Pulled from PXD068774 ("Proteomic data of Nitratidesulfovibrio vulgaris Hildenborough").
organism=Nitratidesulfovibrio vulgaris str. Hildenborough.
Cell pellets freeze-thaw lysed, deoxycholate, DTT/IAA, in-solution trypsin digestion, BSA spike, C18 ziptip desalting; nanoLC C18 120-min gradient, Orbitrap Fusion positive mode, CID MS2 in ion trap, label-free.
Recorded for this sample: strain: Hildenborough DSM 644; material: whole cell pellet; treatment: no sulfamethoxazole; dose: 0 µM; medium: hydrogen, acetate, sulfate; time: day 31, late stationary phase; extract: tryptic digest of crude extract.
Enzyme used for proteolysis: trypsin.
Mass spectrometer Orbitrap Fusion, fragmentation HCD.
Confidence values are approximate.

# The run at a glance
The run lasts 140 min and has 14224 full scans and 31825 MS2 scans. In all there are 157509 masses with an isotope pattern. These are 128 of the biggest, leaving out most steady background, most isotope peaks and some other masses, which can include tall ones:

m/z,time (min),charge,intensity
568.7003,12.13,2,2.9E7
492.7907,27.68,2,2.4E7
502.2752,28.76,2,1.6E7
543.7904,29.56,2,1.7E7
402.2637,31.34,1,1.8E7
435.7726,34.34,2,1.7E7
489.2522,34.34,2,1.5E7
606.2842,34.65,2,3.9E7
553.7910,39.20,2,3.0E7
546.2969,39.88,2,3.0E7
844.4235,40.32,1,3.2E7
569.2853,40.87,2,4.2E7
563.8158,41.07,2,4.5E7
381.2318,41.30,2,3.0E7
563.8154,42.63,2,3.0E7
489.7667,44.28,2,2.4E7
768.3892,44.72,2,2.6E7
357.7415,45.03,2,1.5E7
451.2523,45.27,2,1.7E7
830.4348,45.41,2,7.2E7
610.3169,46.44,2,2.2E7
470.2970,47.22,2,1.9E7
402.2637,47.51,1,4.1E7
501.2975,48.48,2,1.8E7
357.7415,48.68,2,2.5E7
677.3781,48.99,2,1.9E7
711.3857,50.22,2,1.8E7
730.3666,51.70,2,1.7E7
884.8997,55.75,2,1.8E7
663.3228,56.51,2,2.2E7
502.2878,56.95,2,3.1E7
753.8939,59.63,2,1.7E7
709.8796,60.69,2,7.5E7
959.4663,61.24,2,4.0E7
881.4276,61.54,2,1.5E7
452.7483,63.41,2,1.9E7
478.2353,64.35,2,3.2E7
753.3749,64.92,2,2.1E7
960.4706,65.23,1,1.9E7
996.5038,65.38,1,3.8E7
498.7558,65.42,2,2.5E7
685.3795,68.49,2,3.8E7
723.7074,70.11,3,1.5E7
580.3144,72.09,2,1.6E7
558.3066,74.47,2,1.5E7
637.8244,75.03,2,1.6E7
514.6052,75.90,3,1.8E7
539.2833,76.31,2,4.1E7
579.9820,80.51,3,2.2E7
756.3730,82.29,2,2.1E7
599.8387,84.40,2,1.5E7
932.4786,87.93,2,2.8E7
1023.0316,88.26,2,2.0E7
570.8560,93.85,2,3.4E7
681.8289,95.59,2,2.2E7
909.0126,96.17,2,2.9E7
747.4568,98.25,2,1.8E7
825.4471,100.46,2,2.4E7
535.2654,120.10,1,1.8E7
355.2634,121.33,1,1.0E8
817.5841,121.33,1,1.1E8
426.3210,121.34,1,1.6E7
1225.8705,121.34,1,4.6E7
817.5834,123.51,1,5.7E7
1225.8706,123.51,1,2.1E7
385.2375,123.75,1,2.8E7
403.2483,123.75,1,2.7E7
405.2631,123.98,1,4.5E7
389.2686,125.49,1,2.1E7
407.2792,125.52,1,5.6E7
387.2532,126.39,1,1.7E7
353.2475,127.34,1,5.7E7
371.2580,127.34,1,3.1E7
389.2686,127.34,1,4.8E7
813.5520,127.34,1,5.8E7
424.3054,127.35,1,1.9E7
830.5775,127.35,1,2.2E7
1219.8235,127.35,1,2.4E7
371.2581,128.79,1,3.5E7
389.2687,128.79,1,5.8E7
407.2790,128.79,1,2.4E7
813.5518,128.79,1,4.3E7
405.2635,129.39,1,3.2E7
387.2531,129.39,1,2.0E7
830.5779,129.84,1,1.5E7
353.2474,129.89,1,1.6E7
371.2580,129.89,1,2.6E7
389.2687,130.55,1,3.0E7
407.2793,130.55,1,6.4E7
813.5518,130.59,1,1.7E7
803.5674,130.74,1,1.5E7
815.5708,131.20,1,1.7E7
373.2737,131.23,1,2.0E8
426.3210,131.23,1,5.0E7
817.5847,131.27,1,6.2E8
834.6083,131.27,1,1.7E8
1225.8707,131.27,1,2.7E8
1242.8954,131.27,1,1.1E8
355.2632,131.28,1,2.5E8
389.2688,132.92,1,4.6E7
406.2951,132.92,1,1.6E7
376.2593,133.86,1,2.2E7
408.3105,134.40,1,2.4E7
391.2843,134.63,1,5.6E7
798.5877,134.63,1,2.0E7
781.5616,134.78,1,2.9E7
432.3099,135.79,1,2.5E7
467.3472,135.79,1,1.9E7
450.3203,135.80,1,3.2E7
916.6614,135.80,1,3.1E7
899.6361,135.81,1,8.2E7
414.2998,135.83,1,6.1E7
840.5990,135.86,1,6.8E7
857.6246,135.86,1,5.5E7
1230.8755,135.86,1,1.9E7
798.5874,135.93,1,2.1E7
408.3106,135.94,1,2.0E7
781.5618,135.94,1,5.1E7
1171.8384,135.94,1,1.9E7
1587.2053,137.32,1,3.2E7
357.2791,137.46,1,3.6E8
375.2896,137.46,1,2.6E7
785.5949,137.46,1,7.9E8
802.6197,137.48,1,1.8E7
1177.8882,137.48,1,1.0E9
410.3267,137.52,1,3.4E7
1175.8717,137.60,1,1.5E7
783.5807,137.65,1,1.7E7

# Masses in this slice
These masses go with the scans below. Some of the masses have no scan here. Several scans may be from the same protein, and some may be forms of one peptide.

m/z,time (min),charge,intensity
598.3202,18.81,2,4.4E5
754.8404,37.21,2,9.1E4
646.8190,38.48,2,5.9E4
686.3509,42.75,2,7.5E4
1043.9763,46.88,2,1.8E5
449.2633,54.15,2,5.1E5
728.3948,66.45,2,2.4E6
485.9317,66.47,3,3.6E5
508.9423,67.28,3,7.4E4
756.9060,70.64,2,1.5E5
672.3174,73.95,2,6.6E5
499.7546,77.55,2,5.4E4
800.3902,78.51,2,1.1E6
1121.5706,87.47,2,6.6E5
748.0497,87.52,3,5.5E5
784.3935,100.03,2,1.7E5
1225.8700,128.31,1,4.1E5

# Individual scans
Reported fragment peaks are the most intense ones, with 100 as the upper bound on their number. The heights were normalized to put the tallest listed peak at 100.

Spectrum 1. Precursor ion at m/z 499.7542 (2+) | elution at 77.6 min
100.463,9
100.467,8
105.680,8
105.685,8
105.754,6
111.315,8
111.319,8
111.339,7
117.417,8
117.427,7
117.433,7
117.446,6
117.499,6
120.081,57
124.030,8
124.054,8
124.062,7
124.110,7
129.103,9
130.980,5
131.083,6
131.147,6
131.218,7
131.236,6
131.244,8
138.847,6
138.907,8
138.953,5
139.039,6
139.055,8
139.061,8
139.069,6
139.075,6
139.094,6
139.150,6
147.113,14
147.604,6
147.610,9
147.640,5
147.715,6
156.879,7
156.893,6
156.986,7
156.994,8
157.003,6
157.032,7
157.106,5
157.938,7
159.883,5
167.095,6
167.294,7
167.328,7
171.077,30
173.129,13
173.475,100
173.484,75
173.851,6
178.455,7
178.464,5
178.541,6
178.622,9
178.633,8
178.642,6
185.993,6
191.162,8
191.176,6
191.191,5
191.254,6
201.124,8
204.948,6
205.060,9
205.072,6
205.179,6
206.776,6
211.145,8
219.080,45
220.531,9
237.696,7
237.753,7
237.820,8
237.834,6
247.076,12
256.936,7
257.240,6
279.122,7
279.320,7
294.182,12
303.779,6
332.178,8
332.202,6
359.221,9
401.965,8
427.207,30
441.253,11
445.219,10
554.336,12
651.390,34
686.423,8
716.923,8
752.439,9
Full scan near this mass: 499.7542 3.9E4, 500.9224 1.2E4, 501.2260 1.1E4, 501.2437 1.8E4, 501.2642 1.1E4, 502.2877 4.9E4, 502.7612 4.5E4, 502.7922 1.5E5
Proposed sequence: DMTPLFFK
Confidence: confident
Protein: pre-crRNA processing endonuclease (DVUA0130, Q72WF9)
Peak assignments:
immonium F 120.081
y1-H2O 129.103
y1 147.113
a2 219.080
b2 247.076
y2 294.182
y3 441.253
y4 554.336
y5 651.390
y6 752.439

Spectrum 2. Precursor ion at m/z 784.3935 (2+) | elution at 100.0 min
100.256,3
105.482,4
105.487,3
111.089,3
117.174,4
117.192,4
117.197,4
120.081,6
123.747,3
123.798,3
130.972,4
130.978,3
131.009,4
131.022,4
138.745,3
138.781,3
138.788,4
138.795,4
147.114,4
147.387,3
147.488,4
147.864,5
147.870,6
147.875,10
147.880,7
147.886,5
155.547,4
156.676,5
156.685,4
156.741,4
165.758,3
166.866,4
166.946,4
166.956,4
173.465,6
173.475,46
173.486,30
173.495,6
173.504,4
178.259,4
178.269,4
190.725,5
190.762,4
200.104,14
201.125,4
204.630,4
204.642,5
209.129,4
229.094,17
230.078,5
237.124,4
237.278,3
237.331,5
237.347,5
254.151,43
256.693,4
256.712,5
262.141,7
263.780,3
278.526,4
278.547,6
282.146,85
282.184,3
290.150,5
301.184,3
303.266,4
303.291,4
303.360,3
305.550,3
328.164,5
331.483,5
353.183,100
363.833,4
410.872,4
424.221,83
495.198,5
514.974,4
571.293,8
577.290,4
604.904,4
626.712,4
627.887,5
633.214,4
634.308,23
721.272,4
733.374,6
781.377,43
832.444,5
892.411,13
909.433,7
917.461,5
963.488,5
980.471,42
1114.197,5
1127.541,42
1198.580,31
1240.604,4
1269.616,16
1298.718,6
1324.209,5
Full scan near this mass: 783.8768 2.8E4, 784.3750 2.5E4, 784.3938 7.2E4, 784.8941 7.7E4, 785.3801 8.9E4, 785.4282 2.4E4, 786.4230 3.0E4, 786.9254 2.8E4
Proposed sequence: no peptide assigned

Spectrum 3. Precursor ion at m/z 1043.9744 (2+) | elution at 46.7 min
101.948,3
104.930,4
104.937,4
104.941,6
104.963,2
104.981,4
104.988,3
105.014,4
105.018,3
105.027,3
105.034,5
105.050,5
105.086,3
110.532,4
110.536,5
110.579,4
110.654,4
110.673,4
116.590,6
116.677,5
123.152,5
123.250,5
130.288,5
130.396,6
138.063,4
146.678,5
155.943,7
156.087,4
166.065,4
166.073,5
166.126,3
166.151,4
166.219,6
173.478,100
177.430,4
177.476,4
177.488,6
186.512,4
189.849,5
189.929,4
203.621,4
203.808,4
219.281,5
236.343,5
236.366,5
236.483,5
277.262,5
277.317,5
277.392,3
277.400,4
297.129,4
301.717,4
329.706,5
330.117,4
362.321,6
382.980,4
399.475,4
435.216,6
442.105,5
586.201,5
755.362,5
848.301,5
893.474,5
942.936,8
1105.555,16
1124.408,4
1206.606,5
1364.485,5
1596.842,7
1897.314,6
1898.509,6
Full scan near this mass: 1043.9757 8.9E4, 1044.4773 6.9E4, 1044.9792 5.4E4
Proposed sequence: TTPYSTDDTPDPASVYGATK
Confidence: tentative
Protein: dTDP-4-dehydrorhamnose reductase (rfbD, Q72CC0), if the peptide is right
Peak assignments:
y9 893.474
y18^2 942.936
y11 1105.555
y12 1206.606

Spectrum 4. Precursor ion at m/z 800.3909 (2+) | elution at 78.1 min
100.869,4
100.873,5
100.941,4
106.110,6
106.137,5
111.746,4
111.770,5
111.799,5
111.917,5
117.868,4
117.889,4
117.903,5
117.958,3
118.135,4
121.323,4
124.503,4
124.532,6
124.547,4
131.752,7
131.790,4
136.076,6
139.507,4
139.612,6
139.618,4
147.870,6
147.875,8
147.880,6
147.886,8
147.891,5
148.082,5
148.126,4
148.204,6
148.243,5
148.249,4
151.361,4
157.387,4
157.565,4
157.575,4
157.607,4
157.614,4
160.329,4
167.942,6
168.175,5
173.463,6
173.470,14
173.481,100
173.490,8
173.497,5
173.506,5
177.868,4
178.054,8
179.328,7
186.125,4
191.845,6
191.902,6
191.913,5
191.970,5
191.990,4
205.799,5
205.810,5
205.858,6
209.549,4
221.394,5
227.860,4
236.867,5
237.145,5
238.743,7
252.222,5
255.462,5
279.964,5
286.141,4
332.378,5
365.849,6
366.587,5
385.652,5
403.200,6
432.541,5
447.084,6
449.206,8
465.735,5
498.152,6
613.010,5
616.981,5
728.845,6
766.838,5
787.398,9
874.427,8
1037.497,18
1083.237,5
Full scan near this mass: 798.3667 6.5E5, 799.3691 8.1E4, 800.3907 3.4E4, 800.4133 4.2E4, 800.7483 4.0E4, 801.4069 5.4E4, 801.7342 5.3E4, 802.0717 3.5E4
Proposed sequence: YGLDIYSPLTDEGR at M+1
Confidence: tentative
Not ruled out: DLGYMLLDIDFER, doubtful
Another sequence also explains some of the peaks.
Protein: Isoleucine--tRNA ligase (ileS, Q72AR5), if the peptide is right
Peak assignments, taking the likeliest candidate:
immonium Y 136.076
b4 449.206
y7 787.398
y8 874.427
y9 1037.497

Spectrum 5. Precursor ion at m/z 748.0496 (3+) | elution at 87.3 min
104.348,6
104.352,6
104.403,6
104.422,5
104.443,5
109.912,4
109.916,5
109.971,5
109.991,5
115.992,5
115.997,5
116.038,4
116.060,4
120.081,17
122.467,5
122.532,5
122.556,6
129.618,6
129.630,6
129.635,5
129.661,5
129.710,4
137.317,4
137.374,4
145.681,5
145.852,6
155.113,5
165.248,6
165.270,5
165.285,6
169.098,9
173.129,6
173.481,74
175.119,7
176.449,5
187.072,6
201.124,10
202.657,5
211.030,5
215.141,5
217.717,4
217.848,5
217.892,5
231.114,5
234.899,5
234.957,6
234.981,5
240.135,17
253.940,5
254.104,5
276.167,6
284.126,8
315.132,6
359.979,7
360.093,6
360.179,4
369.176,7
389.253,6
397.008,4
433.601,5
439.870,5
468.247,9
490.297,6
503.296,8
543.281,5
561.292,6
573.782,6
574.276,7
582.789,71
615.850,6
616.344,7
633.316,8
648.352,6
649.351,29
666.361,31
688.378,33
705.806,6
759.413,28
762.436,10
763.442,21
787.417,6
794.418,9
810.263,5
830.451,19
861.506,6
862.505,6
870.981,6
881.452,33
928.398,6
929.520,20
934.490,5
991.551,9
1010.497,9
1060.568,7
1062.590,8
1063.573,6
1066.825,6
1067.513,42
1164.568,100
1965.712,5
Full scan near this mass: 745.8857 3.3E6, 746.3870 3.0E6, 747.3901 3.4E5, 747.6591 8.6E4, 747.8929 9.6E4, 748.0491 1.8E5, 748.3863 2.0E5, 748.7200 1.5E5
Proposed sequence: VGFTLGTTSLTPGESQYNLTR
Confidence: confident
Protein: Membrane protein insertase YidC (yidC, Q72D53)
Peak assignments:
immonium F 120.081
y1 175.119
y2 276.167
int(PGE) 284.126
y3 389.253
y4 503.296
y10-H2O^2 573.782
y10-NH3^2 574.276
y10^2 582.789
y11^2 633.316
y5-H2O 648.352
y5 666.361
b8-H2O 759.413
y6 794.418
y7 881.452
y8 1010.497
b11-H2O 1060.568
y9 1067.513
y10 1164.568

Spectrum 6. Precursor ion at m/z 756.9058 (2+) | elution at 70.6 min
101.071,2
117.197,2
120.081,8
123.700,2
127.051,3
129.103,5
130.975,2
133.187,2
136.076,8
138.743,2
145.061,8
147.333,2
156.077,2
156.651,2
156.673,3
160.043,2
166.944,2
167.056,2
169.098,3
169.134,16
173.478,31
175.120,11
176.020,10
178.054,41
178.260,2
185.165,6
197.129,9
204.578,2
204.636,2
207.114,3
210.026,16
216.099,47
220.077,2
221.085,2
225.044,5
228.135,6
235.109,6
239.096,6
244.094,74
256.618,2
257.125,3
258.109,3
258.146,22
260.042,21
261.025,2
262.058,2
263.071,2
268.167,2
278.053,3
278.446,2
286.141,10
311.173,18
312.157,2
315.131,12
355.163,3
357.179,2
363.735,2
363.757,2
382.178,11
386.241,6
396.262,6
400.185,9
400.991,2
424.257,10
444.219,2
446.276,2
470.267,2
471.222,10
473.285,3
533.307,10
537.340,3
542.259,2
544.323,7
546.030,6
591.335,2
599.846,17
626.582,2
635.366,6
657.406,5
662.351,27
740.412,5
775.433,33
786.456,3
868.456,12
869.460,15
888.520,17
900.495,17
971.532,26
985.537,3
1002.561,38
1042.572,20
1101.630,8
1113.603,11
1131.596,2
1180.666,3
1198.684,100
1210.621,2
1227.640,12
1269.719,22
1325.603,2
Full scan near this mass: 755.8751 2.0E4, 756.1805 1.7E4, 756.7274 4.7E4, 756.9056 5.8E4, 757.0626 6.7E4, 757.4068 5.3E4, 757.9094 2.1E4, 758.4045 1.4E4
Proposed sequence: (+57.02)-DAAPVNLIESSAIR
Confidence: tentative
Not ruled out: D(+57.02)AAPVNLIESSAIR, doubtful
The site of the modification is ambiguous.
Protein: Membrane protein insertase YidC (yidC, Q72D53), if the peptide is right
Peak assignments, taking the likeliest candidate:
a1 145.061
int(AP) 169.098
int(PV-CO) 169.134
y1 175.120
int(PV) 197.129
a2 216.099
int(NL) 228.135
b2 244.094
int(APV) 268.167
int(PVN) 311.173
b3 315.131
int(PVNL) 424.257
y4 446.276
y5 533.307
int(PVNLI) 537.340
y11-NH3^2 591.335
y11^2 599.846
y12^2 635.366
y6 662.351
y7 775.433
y8 888.520
y9-NH3 985.537
y9 1002.561
y10 1101.630
y11-H2O 1180.666
y11 1198.684
y12 1269.719

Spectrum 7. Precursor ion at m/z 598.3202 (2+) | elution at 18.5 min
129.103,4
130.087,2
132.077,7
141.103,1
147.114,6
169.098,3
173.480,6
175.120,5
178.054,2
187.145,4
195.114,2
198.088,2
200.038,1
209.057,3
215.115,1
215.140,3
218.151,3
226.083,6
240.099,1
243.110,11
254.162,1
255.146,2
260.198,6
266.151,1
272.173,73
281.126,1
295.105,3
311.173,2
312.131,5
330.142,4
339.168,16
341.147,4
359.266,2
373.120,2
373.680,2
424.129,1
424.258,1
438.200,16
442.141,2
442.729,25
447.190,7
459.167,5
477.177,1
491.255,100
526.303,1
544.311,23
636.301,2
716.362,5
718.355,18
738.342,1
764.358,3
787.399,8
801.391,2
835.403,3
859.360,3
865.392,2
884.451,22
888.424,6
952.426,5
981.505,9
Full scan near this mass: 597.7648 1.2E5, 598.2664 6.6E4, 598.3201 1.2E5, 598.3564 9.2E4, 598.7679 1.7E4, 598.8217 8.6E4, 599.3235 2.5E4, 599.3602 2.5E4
Proposed sequence: LTPPAGDPTQAK
Confidence: confident
Protein: Membrane protein insertase YidC (yidC, Q72D53)
Peak assignments:
y1-H2O 129.103
y1-NH3 130.087
int(PA-CO) 141.103
y1 147.114
int(PA) 169.098
a2 187.145
int(PP) 195.114
b2 215.140
y2 218.151
int(PPA) 266.151
int(PAGD) 341.147
int(PPAGD) 438.200
y9^2 442.729
y10^2 491.255
y5-H2O 526.303
y5 544.311
y7 716.362
y8 787.399
y9 884.451
y10 981.505
Probable second peptide in the scan: NQSM(+15.99)PAYDPR [z=2] - y1 175.120, b2 243.110, y2 272.173, b3 330.142, b4 477.177, y6 718.355, y7 865.392, y8 952.426

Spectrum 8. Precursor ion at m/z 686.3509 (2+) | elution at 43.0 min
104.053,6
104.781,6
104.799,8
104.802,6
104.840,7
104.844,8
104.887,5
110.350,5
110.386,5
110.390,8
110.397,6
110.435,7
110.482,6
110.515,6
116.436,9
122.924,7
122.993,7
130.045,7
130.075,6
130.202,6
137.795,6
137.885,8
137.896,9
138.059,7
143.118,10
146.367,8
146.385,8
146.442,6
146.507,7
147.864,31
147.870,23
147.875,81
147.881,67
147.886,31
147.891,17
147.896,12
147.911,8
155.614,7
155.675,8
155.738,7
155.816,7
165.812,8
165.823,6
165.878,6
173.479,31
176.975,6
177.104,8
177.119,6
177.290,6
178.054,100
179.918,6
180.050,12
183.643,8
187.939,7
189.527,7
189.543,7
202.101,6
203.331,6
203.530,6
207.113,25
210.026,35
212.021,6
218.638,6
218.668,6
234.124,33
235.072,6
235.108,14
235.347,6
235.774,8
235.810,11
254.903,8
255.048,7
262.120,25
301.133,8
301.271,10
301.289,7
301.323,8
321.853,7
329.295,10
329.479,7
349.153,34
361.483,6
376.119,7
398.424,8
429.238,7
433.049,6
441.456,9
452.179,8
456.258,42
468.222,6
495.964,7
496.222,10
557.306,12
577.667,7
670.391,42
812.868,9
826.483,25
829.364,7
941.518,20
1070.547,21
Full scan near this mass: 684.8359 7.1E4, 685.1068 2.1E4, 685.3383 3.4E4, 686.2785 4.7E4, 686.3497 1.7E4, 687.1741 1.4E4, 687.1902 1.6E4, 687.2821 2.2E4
Proposed sequence: AVMEDGVITPPSR
Confidence: fairly confident
Protein: pre-crRNA processing endonuclease (DVUA0130, Q72WF9)
Peak assignments:
immonium M 104.053
a2 143.118
y4 456.258
y5 557.306
y6 670.391
y8 826.483
y9 941.518
y10 1070.547

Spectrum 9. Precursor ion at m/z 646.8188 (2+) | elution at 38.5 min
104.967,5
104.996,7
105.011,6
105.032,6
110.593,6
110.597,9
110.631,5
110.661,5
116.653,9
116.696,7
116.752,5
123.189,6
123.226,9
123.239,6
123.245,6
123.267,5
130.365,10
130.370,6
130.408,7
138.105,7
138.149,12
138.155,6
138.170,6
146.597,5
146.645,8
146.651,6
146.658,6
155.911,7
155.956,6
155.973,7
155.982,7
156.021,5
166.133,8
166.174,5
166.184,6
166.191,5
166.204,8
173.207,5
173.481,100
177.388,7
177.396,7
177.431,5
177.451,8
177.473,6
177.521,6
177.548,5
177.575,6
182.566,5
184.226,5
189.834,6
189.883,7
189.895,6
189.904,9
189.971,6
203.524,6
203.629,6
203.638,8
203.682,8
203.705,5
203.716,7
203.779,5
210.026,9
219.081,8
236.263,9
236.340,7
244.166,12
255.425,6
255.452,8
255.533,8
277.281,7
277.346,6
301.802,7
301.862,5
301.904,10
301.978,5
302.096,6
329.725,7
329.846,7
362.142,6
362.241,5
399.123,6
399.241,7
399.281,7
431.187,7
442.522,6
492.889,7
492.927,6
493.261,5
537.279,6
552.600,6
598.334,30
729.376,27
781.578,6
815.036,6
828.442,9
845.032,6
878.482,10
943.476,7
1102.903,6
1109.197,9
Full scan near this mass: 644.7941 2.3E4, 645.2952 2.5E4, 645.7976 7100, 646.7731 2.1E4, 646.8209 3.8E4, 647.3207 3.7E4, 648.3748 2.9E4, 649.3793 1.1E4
Proposed sequence: VSYDVMPPSAAR
Confidence: fairly confident
Protein: pre-crRNA processing endonuclease (DVUA0130, Q72WF9)
Peak assignments:
y6 598.334
y7 729.376
y8 828.442
y9 943.476

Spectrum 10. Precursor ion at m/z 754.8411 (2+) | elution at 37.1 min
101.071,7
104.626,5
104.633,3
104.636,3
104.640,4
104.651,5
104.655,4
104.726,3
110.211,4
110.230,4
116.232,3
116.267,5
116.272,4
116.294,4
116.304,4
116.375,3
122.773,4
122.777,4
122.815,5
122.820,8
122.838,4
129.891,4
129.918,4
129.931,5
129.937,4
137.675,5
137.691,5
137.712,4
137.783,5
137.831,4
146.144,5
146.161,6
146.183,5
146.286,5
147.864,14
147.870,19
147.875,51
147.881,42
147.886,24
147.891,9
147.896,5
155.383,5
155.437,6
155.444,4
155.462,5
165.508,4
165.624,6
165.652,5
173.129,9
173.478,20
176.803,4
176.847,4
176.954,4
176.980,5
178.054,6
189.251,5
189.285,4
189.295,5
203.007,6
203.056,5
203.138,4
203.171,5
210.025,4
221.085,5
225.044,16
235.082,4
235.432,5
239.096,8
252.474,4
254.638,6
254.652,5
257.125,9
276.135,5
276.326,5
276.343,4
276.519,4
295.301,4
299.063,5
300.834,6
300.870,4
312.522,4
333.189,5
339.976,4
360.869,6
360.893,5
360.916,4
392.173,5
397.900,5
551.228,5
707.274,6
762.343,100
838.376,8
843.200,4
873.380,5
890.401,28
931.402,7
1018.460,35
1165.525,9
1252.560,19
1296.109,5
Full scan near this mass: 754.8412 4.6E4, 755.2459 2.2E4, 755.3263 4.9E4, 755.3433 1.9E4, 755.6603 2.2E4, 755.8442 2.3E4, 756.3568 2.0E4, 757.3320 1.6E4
Proposed sequence: AGQSFQQPC(+57.02)LGC(+57.02)R
Confidence: confident
Protein: pre-crRNA processing endonuclease (DVUA0130, Q72WF9)
Peak assignments:
a2 101.071
b3 257.125
y3 392.173
y6 762.343
y7-NH3 873.380
y7 890.401
y8 1018.460
y9 1165.525
y10 1252.560

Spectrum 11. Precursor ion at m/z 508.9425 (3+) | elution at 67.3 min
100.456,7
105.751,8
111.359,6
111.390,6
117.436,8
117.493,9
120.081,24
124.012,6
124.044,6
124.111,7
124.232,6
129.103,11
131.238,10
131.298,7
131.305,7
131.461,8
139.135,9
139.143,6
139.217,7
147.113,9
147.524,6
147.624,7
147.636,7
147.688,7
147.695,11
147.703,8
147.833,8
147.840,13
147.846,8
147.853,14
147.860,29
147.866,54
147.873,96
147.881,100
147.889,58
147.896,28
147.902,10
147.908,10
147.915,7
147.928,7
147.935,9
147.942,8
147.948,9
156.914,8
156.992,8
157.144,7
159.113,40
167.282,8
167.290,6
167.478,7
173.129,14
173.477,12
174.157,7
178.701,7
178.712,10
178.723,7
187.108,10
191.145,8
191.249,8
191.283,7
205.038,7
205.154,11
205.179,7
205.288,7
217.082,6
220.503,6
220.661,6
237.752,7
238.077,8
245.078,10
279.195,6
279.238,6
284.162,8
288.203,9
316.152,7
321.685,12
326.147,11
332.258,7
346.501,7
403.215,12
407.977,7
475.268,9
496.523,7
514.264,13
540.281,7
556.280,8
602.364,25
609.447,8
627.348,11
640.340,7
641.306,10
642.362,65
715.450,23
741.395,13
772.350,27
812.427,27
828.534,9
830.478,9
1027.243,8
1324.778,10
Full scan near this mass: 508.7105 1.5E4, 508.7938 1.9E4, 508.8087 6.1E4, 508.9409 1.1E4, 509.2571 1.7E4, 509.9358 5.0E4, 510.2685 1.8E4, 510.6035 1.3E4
Proposed sequence: ERDLLNAAPNNLGK
Confidence: confident
Protein: Membrane protein insertase YidC (yidC, Q72D53)
Peak assignments:
y1-H2O 129.103
y1 147.113
y3^2 159.113
y2-NH3 187.108
y6^2 321.685
b4 514.264
b5 627.348
y6 642.362
b6 741.395
b7 812.427

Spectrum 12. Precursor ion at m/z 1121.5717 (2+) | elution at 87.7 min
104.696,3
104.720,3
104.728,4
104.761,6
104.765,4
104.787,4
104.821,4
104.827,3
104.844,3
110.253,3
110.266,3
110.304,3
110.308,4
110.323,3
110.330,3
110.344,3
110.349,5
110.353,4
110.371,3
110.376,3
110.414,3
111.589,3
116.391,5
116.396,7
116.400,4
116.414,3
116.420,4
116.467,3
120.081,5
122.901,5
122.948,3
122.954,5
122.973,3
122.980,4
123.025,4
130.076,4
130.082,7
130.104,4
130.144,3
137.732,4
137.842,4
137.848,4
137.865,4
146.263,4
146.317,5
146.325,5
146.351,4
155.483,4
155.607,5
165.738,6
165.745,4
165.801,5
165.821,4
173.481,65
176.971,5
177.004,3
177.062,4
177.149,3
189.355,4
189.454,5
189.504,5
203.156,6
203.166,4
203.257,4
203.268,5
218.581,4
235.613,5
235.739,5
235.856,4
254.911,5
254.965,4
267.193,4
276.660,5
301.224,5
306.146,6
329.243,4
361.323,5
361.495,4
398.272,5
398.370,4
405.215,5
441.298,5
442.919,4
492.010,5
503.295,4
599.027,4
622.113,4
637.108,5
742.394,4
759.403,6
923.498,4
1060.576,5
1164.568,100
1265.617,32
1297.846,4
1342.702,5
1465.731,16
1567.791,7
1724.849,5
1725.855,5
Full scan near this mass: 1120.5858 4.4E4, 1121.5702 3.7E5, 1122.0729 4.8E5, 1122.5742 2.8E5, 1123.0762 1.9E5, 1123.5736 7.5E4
Proposed sequence: VGFTLGTTSLTPGESQYNLTR
Confidence: fairly confident
Protein: Membrane protein insertase YidC (yidC, Q72D53)
Peak assignments:
immonium F 120.081
int(GFT) 306.146
b4 405.215
y4 503.295
b8-H2O 759.403
b11-H2O 1060.576
y10 1164.568
y11 1265.617
y13 1465.731
y16 1724.849
y16+i 1725.855

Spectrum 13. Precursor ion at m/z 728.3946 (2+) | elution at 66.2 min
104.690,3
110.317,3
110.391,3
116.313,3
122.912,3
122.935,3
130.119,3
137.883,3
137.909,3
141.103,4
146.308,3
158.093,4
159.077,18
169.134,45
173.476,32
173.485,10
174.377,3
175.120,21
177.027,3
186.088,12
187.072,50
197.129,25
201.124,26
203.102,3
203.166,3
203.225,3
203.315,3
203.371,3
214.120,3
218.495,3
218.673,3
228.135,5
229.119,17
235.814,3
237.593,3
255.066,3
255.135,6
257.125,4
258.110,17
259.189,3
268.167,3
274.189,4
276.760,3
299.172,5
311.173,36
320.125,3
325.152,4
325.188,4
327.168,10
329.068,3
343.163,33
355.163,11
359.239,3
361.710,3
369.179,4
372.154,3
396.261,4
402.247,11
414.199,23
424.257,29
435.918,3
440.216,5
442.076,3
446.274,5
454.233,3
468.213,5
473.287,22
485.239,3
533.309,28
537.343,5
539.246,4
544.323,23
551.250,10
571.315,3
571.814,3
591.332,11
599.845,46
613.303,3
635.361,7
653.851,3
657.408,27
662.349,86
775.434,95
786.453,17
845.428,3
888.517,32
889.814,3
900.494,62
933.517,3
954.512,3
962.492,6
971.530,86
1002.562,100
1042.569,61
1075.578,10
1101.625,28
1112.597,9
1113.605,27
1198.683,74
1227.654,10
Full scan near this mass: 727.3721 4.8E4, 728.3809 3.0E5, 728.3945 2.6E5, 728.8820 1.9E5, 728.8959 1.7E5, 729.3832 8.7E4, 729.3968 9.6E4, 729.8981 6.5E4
Proposed sequence: DAAPVNLIESSAIR
Confidence: confident
Protein: Membrane protein insertase YidC (yidC, Q72D53)
Peak assignments:
y1-NH3 158.093
a2 159.077
int(PV-CO) 169.134
y1 175.120
b2 187.072
int(PV) 197.129
int(VN) 214.120
int(NL) 228.135
b3 258.110
int(APV) 268.167
int(PVN) 311.173
a4 327.168
b4 355.163
y3 359.239
int(PVNL) 424.257
y4 446.274
b5 454.233
y5 533.309
int(PVNLI) 537.343
b6-NH3 551.250
y11-NH3^2 591.332
y11^2 599.845
y12^2 635.361
y6 662.349
y7 775.434
y8 888.517
y9 1002.562
y10 1101.625
y11 1198.683
Probable second peptide in the scan: DLNAAANELAAQVR [z=2] - b2 229.119, y2 274.189, b3 343.163, y3 402.247, b4 414.199, y4 473.287, b5 485.239, y5 544.323, y6 657.408, y7 786.453, y8 900.494, y9 971.530, y10 1042.569, y11 1113.605, y12 1227.654

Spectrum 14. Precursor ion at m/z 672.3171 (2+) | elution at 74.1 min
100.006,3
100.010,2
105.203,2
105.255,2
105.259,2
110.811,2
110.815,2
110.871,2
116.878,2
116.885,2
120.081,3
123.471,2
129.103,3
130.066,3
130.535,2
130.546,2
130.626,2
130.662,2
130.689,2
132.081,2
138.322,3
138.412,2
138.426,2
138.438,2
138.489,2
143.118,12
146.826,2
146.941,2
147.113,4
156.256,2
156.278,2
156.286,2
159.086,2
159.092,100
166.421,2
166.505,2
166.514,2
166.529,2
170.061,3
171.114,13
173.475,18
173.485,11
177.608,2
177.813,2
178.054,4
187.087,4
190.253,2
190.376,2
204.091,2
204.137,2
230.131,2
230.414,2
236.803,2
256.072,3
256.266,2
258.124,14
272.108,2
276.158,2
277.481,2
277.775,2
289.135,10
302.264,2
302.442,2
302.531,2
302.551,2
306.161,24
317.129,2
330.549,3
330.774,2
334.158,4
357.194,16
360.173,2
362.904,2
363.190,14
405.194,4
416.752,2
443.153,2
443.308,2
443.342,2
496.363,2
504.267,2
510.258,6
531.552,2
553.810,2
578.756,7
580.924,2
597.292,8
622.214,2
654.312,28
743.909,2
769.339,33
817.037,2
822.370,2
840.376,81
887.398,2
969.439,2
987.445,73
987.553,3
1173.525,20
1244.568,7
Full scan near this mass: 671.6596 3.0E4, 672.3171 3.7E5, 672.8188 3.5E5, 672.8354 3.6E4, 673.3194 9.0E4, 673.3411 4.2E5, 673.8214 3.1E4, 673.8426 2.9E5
Proposed sequence: VAWFADGSFSEK
Confidence: confident
Protein: Membrane protein insertase YidC (yidC, Q72D53)
Peak assignments:
immonium F 120.081
y1-H2O 129.103
a2 143.118
y1 147.113
immonium W 159.092
b2 171.114
int(AW-CO) 230.131
int(AW) 258.124
y2 276.158
int(WF-CO) 306.161
int(WF) 334.158
b3 357.194
y3 363.190
int(AWF) 405.194
b4 504.267
y4 510.258
y10-NH3^2 578.756
y5 597.292
y6 654.312
y7 769.339
y8-H2O 822.370
y8 840.376
y9-H2O 969.439
y9 987.445
y10 1173.525
y11 1244.568

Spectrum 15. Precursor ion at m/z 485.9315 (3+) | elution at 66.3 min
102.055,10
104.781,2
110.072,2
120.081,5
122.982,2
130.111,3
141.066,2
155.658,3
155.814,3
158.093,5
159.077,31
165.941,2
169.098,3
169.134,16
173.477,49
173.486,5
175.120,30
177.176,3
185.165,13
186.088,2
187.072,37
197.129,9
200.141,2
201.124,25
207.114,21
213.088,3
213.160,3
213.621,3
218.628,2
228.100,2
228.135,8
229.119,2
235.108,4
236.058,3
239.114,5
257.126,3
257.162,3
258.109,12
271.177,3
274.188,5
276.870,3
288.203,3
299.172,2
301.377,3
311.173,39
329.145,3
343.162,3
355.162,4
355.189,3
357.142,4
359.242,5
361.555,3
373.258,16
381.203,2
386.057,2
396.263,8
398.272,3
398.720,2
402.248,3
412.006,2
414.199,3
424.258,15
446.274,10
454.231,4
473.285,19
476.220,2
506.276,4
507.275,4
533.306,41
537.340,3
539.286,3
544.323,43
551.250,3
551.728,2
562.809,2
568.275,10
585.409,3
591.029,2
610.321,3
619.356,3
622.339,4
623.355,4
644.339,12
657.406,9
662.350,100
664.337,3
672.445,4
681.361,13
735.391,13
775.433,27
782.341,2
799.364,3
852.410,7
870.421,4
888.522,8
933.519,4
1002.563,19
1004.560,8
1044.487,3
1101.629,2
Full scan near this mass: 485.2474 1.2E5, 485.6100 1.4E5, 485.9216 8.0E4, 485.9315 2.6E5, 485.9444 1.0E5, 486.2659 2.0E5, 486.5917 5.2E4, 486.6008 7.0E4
The same neutral mass as scan 13, in a different charge state and at about the same time. The peaks in common include that scan's y3, y4, y5, y6, y7, y8, y9 and y10.
Proposed sequence: DAAPVNLIESSAIR
Confidence: confident
Protein: Membrane protein insertase YidC (yidC, Q72D53)
Peak assignments:
immonium E 102.055
y1-NH3 158.093
a2 159.077
int(AP) 169.098
int(PV-CO) 169.134
y1 175.120
b2 187.072
int(PV) 197.129
int(NL-CO) 200.141
int(NL) 228.135
b3 258.109
y2-NH3 271.177
y2 288.203
int(PVN) 311.173
b4 355.162
y3 359.242
int(PVNL) 424.258
y4 446.274
b5 454.231
y5 533.306
int(PVNLI) 537.340
b6-NH3 551.250
b6 568.275
y6-H2O 644.339
y6 662.350
b7-NH3 664.337
b7 681.361
y7 775.433
y8 888.522
y9 1002.563
y10 1101.629

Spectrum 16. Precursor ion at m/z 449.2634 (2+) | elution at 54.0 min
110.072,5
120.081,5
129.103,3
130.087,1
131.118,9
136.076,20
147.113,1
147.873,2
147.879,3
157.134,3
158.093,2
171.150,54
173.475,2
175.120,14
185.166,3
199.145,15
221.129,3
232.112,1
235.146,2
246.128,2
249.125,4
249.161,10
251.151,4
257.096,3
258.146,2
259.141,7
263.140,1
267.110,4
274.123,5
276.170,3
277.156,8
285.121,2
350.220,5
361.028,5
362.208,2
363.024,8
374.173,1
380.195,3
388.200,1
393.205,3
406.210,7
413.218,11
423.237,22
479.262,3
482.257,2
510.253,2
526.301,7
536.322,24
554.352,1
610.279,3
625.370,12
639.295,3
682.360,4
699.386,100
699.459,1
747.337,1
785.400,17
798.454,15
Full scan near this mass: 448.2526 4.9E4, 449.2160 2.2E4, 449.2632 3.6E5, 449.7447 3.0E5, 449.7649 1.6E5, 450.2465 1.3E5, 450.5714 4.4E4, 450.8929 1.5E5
Proposed sequence: VVYLFTR
Confidence: confident
Protein: Formate dehydrogenase, beta subunit, putative (DVU_0588, Q72EJ0)
Peak assignments:
immonium F 120.081
immonium Y 136.076
y1-NH3 158.093
a2 171.150
y1 175.120
b2 199.145
int(FT-CO) 221.129
int(VY-CO) 235.146
int(FT) 249.125
int(YL-CO) 249.161
y2-NH3 259.141
int(VY) 263.140
y2 276.170
int(YL) 277.156
b3 362.208
y3-NH3 406.210
y3 423.237
y4 536.322
y5-NH3 682.360
y5 699.386
y6 798.454
Probable second peptide in the scan: LC(+57.02)VLHEK [z=2] - y1 147.113, b2 274.123, y3 413.218, y4 526.301, y5 625.370, y6 785.400

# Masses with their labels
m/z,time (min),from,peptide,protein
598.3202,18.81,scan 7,LTPPAGDPTQAK,yidC
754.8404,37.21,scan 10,AGQSFQQPC(+57.02)LGC(+57.02)R,pre-crRNA processing endonuclease (Q72WF9)
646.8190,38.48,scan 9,VSYDVMPPSAAR,pre-crRNA processing endonuclease (Q72WF9)
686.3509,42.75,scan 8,AVMEDGVITPPSR,pre-crRNA processing endonuclease (Q72WF9)
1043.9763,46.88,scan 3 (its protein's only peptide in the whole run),TTPYSTDDTPDPASVYGATK (uncertain),"rfbD, if the peptide is right (rests on one peptide)"
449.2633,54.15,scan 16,VVYLFTR,"Formate dehydrogenase, beta subunit, putative (Q72EJ0)"
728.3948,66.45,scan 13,DAAPVNLIESSAIR,yidC
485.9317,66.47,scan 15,DAAPVNLIESSAIR,yidC
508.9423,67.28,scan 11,ERDLLNAAPNNLGK,yidC
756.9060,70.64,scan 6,(+57.02)-DAAPVNLIESSAIR (uncertain),"yidC, if the peptide is right"
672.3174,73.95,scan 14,VAWFADGSFSEK,yidC
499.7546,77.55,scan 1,DMTPLFFK,pre-crRNA processing endonuclease (Q72WF9)
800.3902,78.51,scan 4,YGLDIYSPLTDEGR at M+1 (only a guess),"ileS, if the peptide is right"
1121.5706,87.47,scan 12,VGFTLGTTSLTPGESQYNLTR,yidC
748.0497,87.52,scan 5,VGFTLGTTSLTPGESQYNLTR,yidC
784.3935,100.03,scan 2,unknown,-
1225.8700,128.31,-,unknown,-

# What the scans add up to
- Scans 1, 8, 9 and 10: 4 peptides of pre-crRNA processing endonuclease (DVUA0130, Q72WF9). These scans cover residues 32-43, 151-163 and 200-220 of its 227 residues.
- Scans 5, 7, 11, 12, 13, 14 and 15: 5 peptides of Membrane protein insertase YidC (yidC, Q72D53). These scans cover residues 105-118, 196-228, 305-318 and 481-492 of its 534 residues. Scan 6 may belong here too.